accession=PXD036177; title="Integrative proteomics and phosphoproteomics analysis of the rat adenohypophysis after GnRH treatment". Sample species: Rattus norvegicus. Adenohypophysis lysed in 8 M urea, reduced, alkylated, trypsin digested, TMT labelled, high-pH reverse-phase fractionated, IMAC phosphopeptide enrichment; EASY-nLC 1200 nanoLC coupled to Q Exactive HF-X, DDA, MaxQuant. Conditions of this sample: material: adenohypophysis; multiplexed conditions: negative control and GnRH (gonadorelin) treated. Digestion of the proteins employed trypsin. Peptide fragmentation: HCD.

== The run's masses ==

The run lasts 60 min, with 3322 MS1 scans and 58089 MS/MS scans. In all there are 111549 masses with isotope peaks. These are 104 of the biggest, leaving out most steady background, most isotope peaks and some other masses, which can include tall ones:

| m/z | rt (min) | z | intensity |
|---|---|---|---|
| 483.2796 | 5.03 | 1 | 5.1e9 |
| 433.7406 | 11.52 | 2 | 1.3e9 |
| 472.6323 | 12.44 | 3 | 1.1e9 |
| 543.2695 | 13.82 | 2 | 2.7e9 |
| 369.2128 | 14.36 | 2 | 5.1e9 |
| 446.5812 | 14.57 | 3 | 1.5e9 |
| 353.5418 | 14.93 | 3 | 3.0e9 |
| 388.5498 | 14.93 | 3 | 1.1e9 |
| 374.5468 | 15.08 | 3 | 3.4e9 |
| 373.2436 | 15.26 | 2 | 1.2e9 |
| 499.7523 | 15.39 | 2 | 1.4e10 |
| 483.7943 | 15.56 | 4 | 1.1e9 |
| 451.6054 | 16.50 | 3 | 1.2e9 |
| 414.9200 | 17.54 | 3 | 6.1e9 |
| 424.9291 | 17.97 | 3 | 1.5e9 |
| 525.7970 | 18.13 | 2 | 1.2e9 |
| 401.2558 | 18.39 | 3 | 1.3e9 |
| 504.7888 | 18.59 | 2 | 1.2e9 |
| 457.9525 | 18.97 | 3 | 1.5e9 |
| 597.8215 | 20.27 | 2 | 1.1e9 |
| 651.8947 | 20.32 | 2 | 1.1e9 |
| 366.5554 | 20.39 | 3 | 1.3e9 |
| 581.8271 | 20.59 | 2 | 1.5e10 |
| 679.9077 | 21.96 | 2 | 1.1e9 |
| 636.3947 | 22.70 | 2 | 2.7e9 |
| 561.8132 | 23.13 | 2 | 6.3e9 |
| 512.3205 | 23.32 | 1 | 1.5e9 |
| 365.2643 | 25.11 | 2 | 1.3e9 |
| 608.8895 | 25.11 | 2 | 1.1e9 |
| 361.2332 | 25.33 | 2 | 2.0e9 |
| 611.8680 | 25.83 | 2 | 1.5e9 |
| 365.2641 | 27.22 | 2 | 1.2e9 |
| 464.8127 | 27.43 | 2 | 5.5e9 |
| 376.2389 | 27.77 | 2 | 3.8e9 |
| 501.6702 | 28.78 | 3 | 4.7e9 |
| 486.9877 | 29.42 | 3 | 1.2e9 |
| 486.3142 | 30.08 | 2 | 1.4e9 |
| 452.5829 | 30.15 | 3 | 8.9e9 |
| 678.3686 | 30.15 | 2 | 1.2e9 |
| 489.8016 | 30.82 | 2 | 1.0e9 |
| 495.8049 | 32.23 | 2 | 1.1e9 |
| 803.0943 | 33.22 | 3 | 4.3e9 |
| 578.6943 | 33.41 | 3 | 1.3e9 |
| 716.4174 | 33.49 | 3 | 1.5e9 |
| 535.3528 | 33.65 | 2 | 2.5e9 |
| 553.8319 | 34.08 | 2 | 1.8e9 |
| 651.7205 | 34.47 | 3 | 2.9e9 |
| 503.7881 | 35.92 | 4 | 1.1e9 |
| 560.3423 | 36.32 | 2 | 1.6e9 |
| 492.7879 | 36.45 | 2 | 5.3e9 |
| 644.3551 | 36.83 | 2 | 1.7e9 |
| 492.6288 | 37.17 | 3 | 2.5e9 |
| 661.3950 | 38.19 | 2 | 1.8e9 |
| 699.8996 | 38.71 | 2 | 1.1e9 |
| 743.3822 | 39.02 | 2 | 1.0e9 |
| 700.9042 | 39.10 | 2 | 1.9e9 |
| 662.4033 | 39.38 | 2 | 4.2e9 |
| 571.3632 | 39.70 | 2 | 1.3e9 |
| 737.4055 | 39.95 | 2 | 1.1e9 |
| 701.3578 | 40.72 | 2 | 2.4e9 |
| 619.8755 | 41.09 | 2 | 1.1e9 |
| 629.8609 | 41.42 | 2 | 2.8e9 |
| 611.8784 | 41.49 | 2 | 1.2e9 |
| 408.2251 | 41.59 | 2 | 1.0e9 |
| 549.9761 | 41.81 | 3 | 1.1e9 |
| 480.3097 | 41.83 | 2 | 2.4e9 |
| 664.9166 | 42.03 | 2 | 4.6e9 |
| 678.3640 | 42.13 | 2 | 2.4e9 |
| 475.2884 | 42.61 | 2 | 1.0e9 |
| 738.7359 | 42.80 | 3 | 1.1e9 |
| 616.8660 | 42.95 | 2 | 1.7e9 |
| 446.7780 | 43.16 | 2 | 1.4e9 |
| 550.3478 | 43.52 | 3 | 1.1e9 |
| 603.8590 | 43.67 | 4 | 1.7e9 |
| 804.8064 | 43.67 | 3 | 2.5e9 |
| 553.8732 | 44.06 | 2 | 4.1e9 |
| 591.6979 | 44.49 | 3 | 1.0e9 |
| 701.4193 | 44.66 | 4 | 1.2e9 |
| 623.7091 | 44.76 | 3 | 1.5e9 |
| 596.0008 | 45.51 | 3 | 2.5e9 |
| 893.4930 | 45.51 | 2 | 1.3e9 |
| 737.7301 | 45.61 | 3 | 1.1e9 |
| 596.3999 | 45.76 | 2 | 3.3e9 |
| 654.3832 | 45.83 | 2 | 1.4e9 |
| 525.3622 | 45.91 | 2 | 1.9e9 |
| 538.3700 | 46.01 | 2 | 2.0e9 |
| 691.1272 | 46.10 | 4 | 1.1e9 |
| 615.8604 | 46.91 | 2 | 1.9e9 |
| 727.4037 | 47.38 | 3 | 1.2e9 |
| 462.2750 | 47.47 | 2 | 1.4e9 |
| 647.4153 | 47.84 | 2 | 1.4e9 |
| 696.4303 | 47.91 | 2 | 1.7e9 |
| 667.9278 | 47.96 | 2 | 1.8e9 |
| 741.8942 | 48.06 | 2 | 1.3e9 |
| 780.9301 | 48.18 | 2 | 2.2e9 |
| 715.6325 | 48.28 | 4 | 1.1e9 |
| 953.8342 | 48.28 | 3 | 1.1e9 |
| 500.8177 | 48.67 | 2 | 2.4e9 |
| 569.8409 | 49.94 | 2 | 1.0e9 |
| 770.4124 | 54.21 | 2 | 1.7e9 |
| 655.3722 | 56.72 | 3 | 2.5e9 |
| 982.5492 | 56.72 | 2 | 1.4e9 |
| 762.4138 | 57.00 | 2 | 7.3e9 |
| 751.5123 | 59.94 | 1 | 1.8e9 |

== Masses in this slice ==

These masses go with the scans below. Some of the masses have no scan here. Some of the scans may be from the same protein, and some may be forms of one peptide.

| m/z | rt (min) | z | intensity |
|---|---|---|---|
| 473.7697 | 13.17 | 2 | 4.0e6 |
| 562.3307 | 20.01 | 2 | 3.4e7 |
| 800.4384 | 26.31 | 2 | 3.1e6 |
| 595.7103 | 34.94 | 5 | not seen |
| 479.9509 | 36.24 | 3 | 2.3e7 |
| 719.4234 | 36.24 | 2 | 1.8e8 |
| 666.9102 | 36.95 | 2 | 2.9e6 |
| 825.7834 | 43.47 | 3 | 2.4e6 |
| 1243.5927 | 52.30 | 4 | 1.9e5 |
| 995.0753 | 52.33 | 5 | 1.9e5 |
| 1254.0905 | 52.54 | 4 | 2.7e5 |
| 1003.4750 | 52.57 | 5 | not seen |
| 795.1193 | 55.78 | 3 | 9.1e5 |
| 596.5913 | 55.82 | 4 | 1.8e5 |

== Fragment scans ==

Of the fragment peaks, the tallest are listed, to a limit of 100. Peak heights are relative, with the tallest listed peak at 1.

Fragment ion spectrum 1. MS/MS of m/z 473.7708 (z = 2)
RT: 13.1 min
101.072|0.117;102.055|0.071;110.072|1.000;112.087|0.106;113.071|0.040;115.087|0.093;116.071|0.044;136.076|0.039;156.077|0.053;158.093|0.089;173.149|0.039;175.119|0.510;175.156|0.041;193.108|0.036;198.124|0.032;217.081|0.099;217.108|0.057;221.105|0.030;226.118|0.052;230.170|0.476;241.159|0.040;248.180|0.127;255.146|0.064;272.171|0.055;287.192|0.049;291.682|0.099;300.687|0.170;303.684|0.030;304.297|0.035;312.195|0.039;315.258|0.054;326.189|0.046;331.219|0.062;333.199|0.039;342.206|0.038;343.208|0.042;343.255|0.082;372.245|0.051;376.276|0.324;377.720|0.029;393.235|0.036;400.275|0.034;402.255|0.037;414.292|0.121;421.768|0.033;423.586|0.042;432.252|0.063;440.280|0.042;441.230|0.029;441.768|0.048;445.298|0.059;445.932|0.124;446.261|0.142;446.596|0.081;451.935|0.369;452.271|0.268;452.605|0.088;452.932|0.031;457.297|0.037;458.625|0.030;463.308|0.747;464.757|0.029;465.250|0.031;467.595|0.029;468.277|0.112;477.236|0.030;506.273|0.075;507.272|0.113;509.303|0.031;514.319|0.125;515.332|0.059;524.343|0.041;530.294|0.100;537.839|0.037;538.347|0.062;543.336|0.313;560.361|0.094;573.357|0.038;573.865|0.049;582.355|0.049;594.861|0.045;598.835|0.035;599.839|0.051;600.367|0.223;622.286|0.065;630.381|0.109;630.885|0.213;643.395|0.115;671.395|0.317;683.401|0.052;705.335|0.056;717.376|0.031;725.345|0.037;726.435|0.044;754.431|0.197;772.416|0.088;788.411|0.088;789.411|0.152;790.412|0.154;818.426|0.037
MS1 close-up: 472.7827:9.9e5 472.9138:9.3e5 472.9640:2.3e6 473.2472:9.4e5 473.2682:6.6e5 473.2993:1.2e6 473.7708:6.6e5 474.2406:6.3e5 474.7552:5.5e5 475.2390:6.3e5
ID: unidentified

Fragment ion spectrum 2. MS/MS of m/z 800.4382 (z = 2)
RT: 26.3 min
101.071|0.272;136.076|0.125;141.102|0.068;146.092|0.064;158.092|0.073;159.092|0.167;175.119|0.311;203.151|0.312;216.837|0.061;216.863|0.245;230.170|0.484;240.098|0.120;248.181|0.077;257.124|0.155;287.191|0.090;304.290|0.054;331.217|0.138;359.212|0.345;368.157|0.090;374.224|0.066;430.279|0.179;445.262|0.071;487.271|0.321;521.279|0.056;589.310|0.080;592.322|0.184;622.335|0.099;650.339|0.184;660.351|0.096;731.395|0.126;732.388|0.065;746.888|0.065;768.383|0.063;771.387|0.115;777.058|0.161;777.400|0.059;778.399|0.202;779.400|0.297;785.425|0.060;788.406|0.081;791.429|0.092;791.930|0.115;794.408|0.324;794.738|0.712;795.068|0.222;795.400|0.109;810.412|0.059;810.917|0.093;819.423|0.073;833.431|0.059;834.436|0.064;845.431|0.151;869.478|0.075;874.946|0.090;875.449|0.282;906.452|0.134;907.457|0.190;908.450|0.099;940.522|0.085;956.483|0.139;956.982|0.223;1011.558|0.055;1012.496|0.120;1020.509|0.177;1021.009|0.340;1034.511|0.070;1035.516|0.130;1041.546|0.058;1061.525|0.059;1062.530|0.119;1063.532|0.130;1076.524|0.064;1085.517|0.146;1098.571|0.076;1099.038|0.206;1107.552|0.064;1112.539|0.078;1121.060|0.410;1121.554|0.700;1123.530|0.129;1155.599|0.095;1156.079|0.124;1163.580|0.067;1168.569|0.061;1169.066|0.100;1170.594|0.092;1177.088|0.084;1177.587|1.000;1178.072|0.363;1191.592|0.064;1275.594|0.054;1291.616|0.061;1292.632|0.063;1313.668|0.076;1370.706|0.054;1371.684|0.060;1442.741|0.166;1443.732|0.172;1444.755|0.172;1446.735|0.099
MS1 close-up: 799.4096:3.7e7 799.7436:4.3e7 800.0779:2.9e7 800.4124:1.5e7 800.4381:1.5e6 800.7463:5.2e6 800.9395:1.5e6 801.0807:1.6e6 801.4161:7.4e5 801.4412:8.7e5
ID: [+229.1629]-GSAGSAAGGPVEAAIR
Match confidence: highly likely
Protein: BolA-like protein 1 (Bola1, A0A8I6AAH7)
Annotated peaks:
158.092	y1-17
175.119	y1
230.170	whole tag
287.191	b1
374.224	b2
430.279	y4
445.262	b3
589.310	b5
660.351	b6
731.395	b7
788.406	b8
791.429	p-18^2
791.930	p-17^2
845.431	b9
869.478	y9
940.522	y10
1011.558	y11
1041.546	b11
1098.571	y12
1155.599	y13
1170.594	b12
1313.668	y15

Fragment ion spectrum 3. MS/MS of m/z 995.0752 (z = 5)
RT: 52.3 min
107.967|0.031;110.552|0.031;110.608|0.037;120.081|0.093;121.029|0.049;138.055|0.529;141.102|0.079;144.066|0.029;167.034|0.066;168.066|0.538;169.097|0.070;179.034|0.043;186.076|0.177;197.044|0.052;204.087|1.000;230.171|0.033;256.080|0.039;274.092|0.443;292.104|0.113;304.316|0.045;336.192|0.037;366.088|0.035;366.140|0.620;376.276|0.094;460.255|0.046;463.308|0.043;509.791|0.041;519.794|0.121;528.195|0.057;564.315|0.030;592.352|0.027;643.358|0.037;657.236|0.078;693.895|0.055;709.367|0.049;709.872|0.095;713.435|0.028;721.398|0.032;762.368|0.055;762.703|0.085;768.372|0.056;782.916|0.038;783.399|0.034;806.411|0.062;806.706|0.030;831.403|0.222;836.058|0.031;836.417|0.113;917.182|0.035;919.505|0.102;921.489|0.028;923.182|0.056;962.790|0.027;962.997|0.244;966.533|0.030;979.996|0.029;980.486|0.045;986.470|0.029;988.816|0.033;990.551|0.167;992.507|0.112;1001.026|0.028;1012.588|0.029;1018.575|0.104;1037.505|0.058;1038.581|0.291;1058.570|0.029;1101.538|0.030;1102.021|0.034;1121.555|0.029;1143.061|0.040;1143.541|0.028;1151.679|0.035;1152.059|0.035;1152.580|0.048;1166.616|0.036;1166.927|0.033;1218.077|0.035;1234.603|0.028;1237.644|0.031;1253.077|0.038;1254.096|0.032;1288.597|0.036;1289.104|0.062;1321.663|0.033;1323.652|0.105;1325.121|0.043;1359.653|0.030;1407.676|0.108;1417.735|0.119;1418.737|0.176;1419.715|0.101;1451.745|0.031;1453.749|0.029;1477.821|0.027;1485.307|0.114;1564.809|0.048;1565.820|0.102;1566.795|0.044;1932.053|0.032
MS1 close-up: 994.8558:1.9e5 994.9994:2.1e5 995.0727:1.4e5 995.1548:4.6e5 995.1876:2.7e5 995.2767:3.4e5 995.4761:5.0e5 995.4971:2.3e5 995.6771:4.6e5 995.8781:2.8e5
ID: unknown

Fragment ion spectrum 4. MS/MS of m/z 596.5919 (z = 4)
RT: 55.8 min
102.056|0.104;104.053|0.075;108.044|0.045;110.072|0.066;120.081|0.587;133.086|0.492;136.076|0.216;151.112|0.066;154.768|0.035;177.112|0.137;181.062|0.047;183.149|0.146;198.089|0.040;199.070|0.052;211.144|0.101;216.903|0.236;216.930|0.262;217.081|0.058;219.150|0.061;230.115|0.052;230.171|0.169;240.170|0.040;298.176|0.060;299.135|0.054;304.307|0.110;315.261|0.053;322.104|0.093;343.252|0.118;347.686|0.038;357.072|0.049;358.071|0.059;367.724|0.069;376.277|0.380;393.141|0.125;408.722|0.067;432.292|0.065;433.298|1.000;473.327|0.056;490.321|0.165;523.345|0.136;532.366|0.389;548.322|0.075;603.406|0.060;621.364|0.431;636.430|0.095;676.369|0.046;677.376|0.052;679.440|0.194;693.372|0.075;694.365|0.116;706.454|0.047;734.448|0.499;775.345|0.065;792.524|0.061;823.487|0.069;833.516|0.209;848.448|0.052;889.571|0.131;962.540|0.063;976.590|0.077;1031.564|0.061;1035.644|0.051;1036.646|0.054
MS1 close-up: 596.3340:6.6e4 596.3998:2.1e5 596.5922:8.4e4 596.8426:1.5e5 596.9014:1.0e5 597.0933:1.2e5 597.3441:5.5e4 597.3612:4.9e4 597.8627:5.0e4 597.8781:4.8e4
ID: [+229.1629]-IFMIVESETQSPLFVGK[+229.1629]
Match confidence: almost certain
Protein: Alpha-1-antiproteinase (Serpina1, P17475)
Annotated peaks:
102.056	imm E
104.053	imm M
120.081	imm F
183.149	internal-PL-28
199.070	internal-ES-18
211.144	internal-PL
217.081	internal-ES
230.115	internal-TQ
230.171	whole tag
298.176	internal-SPL
315.261	a1
343.252	b1
376.277	y1
433.298	y2
490.321	b2
532.366	y3
621.364	b3
679.440	y4
706.454	a4
734.448	b4
792.524	y5
833.516	b5
889.571	y6
976.590	y7
1031.564	b7-18

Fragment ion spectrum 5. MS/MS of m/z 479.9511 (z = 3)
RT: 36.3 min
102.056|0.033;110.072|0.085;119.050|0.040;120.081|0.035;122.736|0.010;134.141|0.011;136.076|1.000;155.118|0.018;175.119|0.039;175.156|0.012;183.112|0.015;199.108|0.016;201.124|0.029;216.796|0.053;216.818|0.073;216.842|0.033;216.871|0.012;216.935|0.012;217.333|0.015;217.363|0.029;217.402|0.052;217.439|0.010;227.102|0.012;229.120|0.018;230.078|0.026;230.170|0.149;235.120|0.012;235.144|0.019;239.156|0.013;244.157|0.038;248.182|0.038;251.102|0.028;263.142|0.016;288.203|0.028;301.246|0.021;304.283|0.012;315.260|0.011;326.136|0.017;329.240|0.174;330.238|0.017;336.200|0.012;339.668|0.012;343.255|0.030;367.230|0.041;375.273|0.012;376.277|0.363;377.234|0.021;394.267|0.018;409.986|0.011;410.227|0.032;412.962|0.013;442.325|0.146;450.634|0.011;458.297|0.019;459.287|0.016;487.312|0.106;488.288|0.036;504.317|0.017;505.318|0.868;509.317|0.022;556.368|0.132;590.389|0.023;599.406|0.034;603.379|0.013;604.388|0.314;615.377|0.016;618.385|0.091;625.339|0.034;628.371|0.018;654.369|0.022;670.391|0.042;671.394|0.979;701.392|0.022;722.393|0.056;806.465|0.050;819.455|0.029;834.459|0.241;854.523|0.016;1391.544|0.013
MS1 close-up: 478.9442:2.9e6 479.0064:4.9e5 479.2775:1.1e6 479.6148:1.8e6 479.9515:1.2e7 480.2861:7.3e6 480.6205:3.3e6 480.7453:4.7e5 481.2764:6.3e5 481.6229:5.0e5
ID: [+229.1629]-VINDYVEK[+229.1629]
Match confidence: almost certain
Protein: Alpha-1-antiproteinase (Serpina1, P17475)
Annotated peaks:
102.056	imm E
136.076	imm Y
201.124	internal-VE-28
229.120	internal-VE
230.078	internal-ND
230.170	whole tag
235.144	internal-YV-28
244.157	y2-18^2
263.142	internal-YV
301.246	a1
329.240	b1
376.277	y1
442.325	b2
487.312	y2-18
488.288	y2-17
505.318	y2
556.368	b3
604.388	y3
654.369	b4-17
671.394	b4
806.465	a5
834.459	b5
Probably mixed in: [+229.1629]-FQIPPHAELR/3 at m/z 479.61, with y1 175.119, y2 288.203, b3 618.385, y5 625.339, y6 722.393, y7 819.455

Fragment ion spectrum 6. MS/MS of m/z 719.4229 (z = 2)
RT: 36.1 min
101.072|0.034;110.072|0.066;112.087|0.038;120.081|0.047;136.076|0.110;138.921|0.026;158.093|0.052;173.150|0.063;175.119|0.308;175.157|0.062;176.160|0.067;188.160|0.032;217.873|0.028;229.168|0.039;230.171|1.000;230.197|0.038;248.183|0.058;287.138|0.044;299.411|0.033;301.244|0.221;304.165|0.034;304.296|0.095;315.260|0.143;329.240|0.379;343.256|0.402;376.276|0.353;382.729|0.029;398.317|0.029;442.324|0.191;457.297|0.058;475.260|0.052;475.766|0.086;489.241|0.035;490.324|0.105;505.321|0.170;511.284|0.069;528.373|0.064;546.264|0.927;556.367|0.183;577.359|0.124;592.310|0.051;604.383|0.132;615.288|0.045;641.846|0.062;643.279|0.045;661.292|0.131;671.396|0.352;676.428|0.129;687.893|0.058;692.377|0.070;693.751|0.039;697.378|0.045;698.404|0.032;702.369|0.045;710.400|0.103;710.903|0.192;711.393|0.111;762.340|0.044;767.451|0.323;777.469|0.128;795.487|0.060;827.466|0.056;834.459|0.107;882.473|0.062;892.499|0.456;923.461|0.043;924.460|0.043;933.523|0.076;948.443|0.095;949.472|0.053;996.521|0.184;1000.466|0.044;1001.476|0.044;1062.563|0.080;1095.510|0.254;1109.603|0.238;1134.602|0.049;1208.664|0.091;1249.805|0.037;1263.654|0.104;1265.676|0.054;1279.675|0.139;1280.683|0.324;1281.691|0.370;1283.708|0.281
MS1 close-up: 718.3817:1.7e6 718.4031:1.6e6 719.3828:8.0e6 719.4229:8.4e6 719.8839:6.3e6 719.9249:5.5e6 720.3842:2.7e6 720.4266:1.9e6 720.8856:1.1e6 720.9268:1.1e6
Same neutral mass as scan 5, at another charge and at about the same time. Shared peaks include that scan's b1, b2, b3, b4, b5, y1, y2 and y3.
ID: [+229.1629]-VINDYVEK[+229.1629]
Match confidence: almost certain
Protein: Alpha-1-antiproteinase (Serpina1, P17475)
Annotated peaks:
136.076	imm Y
230.171	whole tag
301.244	a1
329.240	b1
376.276	y1
442.324	b2
505.321	y2
528.373	a3
556.367	b3
604.383	y3
671.396	b4
710.903	p-17^2
767.451	y4
834.459	b5
882.473	y5
933.523	b6
996.521	y6
1062.563	b7
1109.603	y7

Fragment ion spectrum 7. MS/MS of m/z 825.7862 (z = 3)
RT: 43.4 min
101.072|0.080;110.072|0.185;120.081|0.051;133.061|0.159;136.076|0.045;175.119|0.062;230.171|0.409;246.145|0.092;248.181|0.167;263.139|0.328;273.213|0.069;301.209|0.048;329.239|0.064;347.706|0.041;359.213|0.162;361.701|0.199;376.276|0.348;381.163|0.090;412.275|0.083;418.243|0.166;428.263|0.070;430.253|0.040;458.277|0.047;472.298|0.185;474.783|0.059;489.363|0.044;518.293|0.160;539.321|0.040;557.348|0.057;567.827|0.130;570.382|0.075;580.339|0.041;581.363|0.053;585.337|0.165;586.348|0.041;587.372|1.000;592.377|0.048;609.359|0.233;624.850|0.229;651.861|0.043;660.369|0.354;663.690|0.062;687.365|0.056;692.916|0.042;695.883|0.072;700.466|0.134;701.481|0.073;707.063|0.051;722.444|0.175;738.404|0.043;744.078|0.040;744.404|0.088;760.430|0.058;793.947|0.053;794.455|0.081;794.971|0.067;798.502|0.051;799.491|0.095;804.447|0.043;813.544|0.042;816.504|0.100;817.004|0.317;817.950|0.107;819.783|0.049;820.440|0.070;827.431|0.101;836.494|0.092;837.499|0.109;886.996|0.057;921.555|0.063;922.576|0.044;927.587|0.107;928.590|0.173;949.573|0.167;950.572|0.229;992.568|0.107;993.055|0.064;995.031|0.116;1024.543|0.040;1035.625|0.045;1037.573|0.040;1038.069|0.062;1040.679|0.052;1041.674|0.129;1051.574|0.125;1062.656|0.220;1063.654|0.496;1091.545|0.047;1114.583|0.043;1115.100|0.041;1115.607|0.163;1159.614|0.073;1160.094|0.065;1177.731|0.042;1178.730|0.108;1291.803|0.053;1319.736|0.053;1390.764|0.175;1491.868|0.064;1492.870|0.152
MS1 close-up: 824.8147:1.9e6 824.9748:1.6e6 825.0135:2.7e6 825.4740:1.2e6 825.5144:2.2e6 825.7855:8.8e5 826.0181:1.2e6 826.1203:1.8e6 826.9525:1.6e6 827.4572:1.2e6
ID: [+229.1629]-AFHHLLQTLNRPDSELQLN
Match confidence: highly likely
Protein: Alpha-1-antiproteinase (Serpina1, P17475)
Annotated peaks:
101.072	imm Q
110.072	imm H
120.081	imm F
133.061	y1
230.171	whole tag
246.145	y2
273.213	a1
301.209	b1
361.701	b4^2
418.243	b5^2
474.783	b6^2
580.339	b8-18^2
585.337	b3
819.783	p-18^3
886.996	b13^2
995.031	b15^2
1051.574	b16^2
1115.607	b17^2

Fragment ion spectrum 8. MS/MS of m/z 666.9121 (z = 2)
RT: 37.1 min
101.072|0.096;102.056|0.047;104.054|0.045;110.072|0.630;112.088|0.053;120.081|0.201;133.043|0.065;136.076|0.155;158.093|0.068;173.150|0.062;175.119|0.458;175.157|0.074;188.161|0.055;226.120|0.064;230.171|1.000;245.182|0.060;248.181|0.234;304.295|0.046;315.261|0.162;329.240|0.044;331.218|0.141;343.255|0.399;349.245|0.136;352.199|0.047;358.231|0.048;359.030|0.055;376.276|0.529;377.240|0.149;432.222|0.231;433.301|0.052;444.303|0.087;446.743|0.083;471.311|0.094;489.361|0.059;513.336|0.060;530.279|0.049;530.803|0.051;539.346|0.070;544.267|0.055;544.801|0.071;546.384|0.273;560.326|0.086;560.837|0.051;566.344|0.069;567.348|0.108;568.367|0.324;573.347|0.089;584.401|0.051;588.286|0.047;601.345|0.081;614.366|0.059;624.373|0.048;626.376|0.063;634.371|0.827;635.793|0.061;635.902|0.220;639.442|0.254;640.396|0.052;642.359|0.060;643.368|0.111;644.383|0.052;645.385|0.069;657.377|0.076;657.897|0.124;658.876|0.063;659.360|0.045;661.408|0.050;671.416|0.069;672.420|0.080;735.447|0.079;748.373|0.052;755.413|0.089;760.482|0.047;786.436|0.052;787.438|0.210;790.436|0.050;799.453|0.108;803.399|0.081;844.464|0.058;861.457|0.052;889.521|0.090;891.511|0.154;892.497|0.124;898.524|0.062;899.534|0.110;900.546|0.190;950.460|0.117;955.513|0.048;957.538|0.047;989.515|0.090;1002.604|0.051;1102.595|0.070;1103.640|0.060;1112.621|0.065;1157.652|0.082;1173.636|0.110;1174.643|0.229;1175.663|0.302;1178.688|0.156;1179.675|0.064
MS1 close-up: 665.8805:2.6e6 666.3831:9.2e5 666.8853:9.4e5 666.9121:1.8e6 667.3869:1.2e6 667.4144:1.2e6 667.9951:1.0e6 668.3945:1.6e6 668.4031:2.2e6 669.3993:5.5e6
ID: [+229.1629]-TIEVDGIK[+229.1629]
Match confidence: almost certain
Protein: Ras-related protein Rab-15 (Rab15, P35289)
Annotated peaks:
102.056	imm E
230.171	whole tag
331.218	b1
376.276	y1
444.303	b2
489.361	y2
546.384	y3
573.347	b3
644.383	y4-17
661.408	y4
672.420	b4
760.482	y5
787.438	b5
844.464	b6
889.521	y6
957.538	b7
1002.604	y7

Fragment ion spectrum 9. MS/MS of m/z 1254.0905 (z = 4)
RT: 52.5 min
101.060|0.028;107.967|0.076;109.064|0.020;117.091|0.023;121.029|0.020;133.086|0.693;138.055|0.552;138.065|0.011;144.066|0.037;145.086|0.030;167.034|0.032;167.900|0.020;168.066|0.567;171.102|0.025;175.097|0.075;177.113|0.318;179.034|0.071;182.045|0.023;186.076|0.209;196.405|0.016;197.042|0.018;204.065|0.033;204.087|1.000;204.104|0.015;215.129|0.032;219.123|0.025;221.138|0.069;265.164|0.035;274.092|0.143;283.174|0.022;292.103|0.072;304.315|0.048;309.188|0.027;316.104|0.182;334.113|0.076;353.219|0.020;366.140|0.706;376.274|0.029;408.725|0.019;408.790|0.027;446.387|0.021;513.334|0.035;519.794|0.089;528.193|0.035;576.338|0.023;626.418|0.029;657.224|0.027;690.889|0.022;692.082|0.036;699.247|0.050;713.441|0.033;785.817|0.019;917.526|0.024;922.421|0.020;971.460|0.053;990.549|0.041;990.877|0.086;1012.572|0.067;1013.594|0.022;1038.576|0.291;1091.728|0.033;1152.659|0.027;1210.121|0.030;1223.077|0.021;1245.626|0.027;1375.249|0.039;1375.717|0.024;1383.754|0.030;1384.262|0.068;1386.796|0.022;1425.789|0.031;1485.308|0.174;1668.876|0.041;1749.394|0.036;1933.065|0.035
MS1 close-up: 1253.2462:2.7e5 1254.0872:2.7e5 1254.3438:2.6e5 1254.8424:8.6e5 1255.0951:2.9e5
ID: not identified

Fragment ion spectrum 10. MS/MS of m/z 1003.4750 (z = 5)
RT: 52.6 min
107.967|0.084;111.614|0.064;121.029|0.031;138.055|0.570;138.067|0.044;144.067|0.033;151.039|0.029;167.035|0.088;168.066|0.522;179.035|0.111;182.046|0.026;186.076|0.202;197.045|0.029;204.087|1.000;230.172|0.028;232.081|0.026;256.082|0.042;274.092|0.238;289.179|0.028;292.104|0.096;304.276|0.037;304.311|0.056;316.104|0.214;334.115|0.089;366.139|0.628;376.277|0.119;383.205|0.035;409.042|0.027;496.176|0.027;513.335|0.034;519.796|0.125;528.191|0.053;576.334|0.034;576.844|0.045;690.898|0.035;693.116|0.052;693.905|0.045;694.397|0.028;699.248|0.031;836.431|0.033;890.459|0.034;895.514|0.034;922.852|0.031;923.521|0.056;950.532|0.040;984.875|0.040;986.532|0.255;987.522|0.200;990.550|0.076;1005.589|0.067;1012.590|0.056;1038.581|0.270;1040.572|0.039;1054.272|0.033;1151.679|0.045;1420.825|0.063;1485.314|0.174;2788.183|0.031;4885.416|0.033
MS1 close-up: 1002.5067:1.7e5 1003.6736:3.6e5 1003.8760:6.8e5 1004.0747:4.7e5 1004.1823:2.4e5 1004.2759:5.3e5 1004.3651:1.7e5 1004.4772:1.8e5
ID: [+229.1629]-QILEGLEFN[+2245.7990]LTQIPEADIHK[+229.1629] as its M+1 isotope
Match confidence: highly likely
Protein: Alpha-1-antiproteinase (Serpina1, P17475)
Annotated peaks:
138.055	oxonium HexNAc fragment
144.067	oxonium HexNAc fragment
168.066	oxonium HexNAc-2H2O
186.076	oxonium HexNAc-H2O
204.087	oxonium HexNAc
230.172	whole tag
274.092	oxonium NeuAc-H2O
292.104	oxonium NeuAc
366.139	oxonium HexHexNAc
376.277	y1
513.335	y2
519.796	y7^2
528.191	oxonium Hex2HexNAc
576.334	y8^2
690.898	y10^2
922.852	Y0^3
923.521	y6-18
990.550	y15-17^2
1012.590	b7
1038.581	y7
1151.679	y8
1485.314	Y1^2

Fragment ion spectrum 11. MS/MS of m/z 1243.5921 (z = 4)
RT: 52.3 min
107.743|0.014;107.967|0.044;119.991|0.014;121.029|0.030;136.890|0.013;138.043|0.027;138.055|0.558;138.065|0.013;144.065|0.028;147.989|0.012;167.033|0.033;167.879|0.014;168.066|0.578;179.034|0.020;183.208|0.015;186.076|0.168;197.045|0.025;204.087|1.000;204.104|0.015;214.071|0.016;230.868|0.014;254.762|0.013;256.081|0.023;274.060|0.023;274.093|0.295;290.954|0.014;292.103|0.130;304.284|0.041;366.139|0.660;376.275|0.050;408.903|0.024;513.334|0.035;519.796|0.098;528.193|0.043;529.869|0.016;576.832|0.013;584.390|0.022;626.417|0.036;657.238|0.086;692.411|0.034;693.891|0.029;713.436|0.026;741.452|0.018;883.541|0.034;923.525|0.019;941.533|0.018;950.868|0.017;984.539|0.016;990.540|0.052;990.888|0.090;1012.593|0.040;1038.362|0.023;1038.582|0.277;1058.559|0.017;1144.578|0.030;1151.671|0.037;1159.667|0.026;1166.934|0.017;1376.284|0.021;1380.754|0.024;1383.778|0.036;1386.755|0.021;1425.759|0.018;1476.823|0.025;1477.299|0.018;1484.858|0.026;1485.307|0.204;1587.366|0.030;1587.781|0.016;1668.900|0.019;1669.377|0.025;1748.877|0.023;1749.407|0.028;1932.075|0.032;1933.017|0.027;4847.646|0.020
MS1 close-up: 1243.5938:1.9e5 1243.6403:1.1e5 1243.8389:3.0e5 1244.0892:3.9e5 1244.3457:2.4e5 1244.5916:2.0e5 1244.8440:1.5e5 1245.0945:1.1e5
ID: [+229.1629]-QILEGLEFN[+2204.7724]LTQIPEADIHK[+229.1629]
Match confidence: highly likely
Protein: Alpha-1-antiproteinase (Serpina1, P17475)
Annotated peaks:
138.055	oxonium HexNAc fragment
144.065	oxonium HexNAc fragment
168.066	oxonium HexNAc-2H2O
186.076	oxonium HexNAc-H2O
204.087	oxonium HexNAc
274.093	oxonium NeuAc-H2O
292.103	oxonium NeuAc
366.139	oxonium HexHexNAc
376.275	y1
513.334	y2
519.796	y7^2
528.193	oxonium Hex2HexNAc
584.390	b3
626.417	y3
657.238	oxonium HexHexNAcNeuAc
713.436	b4
741.452	y4
883.541	b6
923.525	y6-18
941.533	y6
990.540	y15-17^2
1012.593	b7
1038.582	y7
1151.671	y8
1159.667	b8
1380.754	y10
1383.778	Y0^2
1386.755	b10
1476.823	y11-17
1485.307	Y1^2
1748.877	Y4^2

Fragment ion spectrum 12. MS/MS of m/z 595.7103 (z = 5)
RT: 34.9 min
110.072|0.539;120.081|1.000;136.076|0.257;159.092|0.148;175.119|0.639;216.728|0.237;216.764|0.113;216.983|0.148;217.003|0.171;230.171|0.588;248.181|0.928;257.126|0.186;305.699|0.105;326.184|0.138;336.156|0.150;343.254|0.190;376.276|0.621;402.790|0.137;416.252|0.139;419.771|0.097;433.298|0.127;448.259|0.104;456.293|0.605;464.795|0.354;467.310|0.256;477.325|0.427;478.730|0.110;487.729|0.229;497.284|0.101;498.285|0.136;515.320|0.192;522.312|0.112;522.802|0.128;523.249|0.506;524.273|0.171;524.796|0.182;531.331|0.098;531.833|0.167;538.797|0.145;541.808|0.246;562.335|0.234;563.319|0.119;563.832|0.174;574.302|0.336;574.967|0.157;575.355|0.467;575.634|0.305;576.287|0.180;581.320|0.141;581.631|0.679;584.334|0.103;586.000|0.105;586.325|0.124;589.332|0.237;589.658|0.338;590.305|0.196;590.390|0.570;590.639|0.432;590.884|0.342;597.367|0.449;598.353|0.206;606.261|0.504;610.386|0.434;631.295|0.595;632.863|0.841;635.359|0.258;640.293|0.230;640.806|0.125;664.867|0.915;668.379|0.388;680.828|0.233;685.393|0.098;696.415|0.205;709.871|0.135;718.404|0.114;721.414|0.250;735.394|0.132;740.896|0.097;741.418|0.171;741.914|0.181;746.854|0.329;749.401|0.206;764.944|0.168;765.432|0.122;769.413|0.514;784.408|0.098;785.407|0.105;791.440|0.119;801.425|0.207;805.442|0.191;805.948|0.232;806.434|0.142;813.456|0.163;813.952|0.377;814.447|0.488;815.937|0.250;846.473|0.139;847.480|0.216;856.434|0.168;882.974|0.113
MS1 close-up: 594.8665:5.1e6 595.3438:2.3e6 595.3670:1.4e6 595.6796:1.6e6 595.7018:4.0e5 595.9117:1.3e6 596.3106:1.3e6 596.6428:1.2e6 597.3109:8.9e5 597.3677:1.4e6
ID: [+229.1629]-NNYHSEAFSVNFADSEEAK[+229.1629]K[+229.1629]
Match confidence: almost certain
Protein: Alpha-1-antiproteinase (Serpina1, P17475)
Annotated peaks:
110.072	imm H
120.081	imm F
136.076	imm Y
230.171	whole tag
376.276	y1
402.790	y3^2
467.310	y4^2
478.730	b6-18^2
487.729	b6^2
523.249	b7^2
531.833	y5^2
631.295	b9-18^2
632.863	y7^2
640.293	b9^2
668.379	y8^2
680.828	b10-18^2
741.914	y9^2
746.854	b11^2
785.407	y17^3
882.974	y12-18^2

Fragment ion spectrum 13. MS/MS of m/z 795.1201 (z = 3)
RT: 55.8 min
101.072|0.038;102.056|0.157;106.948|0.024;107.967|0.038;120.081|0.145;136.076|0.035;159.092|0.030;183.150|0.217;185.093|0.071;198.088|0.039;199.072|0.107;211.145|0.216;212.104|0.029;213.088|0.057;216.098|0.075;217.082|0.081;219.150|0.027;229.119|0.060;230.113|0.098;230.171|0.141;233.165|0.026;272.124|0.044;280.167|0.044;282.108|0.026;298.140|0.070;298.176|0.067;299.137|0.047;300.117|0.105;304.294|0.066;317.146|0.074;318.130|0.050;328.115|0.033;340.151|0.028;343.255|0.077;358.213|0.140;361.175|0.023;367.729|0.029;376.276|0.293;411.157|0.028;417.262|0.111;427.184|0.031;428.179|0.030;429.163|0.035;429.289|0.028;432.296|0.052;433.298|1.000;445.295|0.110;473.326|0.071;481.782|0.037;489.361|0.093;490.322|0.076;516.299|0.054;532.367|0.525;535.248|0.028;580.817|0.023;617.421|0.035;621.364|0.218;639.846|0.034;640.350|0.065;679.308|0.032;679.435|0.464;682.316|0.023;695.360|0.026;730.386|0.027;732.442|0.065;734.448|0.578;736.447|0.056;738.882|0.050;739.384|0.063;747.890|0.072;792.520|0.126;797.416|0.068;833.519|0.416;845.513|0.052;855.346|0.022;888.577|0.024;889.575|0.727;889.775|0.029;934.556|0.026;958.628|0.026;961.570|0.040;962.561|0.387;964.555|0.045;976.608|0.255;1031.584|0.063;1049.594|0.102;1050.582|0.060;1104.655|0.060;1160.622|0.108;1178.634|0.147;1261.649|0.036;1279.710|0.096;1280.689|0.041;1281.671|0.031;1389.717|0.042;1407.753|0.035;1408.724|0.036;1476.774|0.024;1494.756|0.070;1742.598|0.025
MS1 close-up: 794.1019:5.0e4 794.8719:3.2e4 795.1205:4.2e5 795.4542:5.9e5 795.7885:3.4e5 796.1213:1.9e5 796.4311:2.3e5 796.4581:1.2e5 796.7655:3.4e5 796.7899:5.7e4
Same neutral mass as scan 4, at another charge and at about the same time. Shared peaks include that scan's b5, y1, y2, y3, y4, y5, y6 and y7.
ID: [+229.1629]-IFMIVESETQSPLFVGK[+229.1629]
Match confidence: almost certain
Protein: Alpha-1-antiproteinase (Serpina1, P17475)
Annotated peaks:
101.072	imm Q
102.056	imm E
120.081	imm F
183.150	internal-PL-28
185.093	internal-SP
198.088	internal-QS-18
199.072	internal-ES-18
211.145	internal-PL
212.104	internal-TQ-18
216.098	internal-QS
217.082	internal-ES
229.119	internal-VE
230.113	internal-TQ
230.171	whole tag
280.167	internal-SPL-18
298.176	internal-SPL
299.137	internal-TQS-18
300.117	internal-SET-18
317.146	internal-TQS
318.130	internal-SET
343.255	b1
358.213	internal-PLF
376.276	y1
433.298	y2
490.322	b2
532.367	y3
621.364	b3
679.435	y4
734.448	b4
792.520	y5
833.519	b5
889.575	y6
962.561	b6
976.608	y7
1031.584	b7-18
1049.594	b7
1104.655	y8
1160.622	b8-18
1178.634	b8
1407.753	b10
1476.774	b11-18

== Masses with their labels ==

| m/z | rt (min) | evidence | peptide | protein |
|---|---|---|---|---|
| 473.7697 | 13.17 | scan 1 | unassigned | - |
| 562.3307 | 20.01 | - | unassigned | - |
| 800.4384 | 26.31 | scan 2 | [+229.1629]-GSAGSAAGGPVEAAIR | Bola1 |
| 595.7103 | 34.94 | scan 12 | [+229.1629]-NNYHSEAFSVNFADSEEAK[+229.1629]K[+229.1629] | Serpina1 |
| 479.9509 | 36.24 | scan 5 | [+229.1629]-VINDYVEK[+229.1629] | Serpina1 |
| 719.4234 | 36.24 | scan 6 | [+229.1629]-VINDYVEK[+229.1629] | Serpina1 |
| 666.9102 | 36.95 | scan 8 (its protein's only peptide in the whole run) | [+229.1629]-TIEVDGIK[+229.1629] | Rab15 (rests on one peptide) |
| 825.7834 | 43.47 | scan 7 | [+229.1629]-AFHHLLQTLNRPDSELQLN | Serpina1 |
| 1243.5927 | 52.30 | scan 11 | [+229.1629]-QILEGLEFN[+2204.7724]LTQIPEADIHK[+229.1629] | Serpina1 |
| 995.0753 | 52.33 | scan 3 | unassigned | - |
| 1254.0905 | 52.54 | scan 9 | unassigned | - |
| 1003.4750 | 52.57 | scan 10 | [+229.1629]-QILEGLEFN[+2245.7990]LTQIPEADIHK[+229.1629] as its M+1 isotope | Serpina1 |
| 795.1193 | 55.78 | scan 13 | [+229.1629]-IFMIVESETQSPLFVGK[+229.1629] | Serpina1 |
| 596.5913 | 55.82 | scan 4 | [+229.1629]-IFMIVESETQSPLFVGK[+229.1629] | Serpina1 |

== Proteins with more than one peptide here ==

- Scans 4, 5, 6, 7, 10, 11, 12 and 13: 5 peptides of Alpha-1-antiproteinase (Serpina1, P17475). These scans cover residues 93-131, 154-181 and 389-405 of its 411 residues.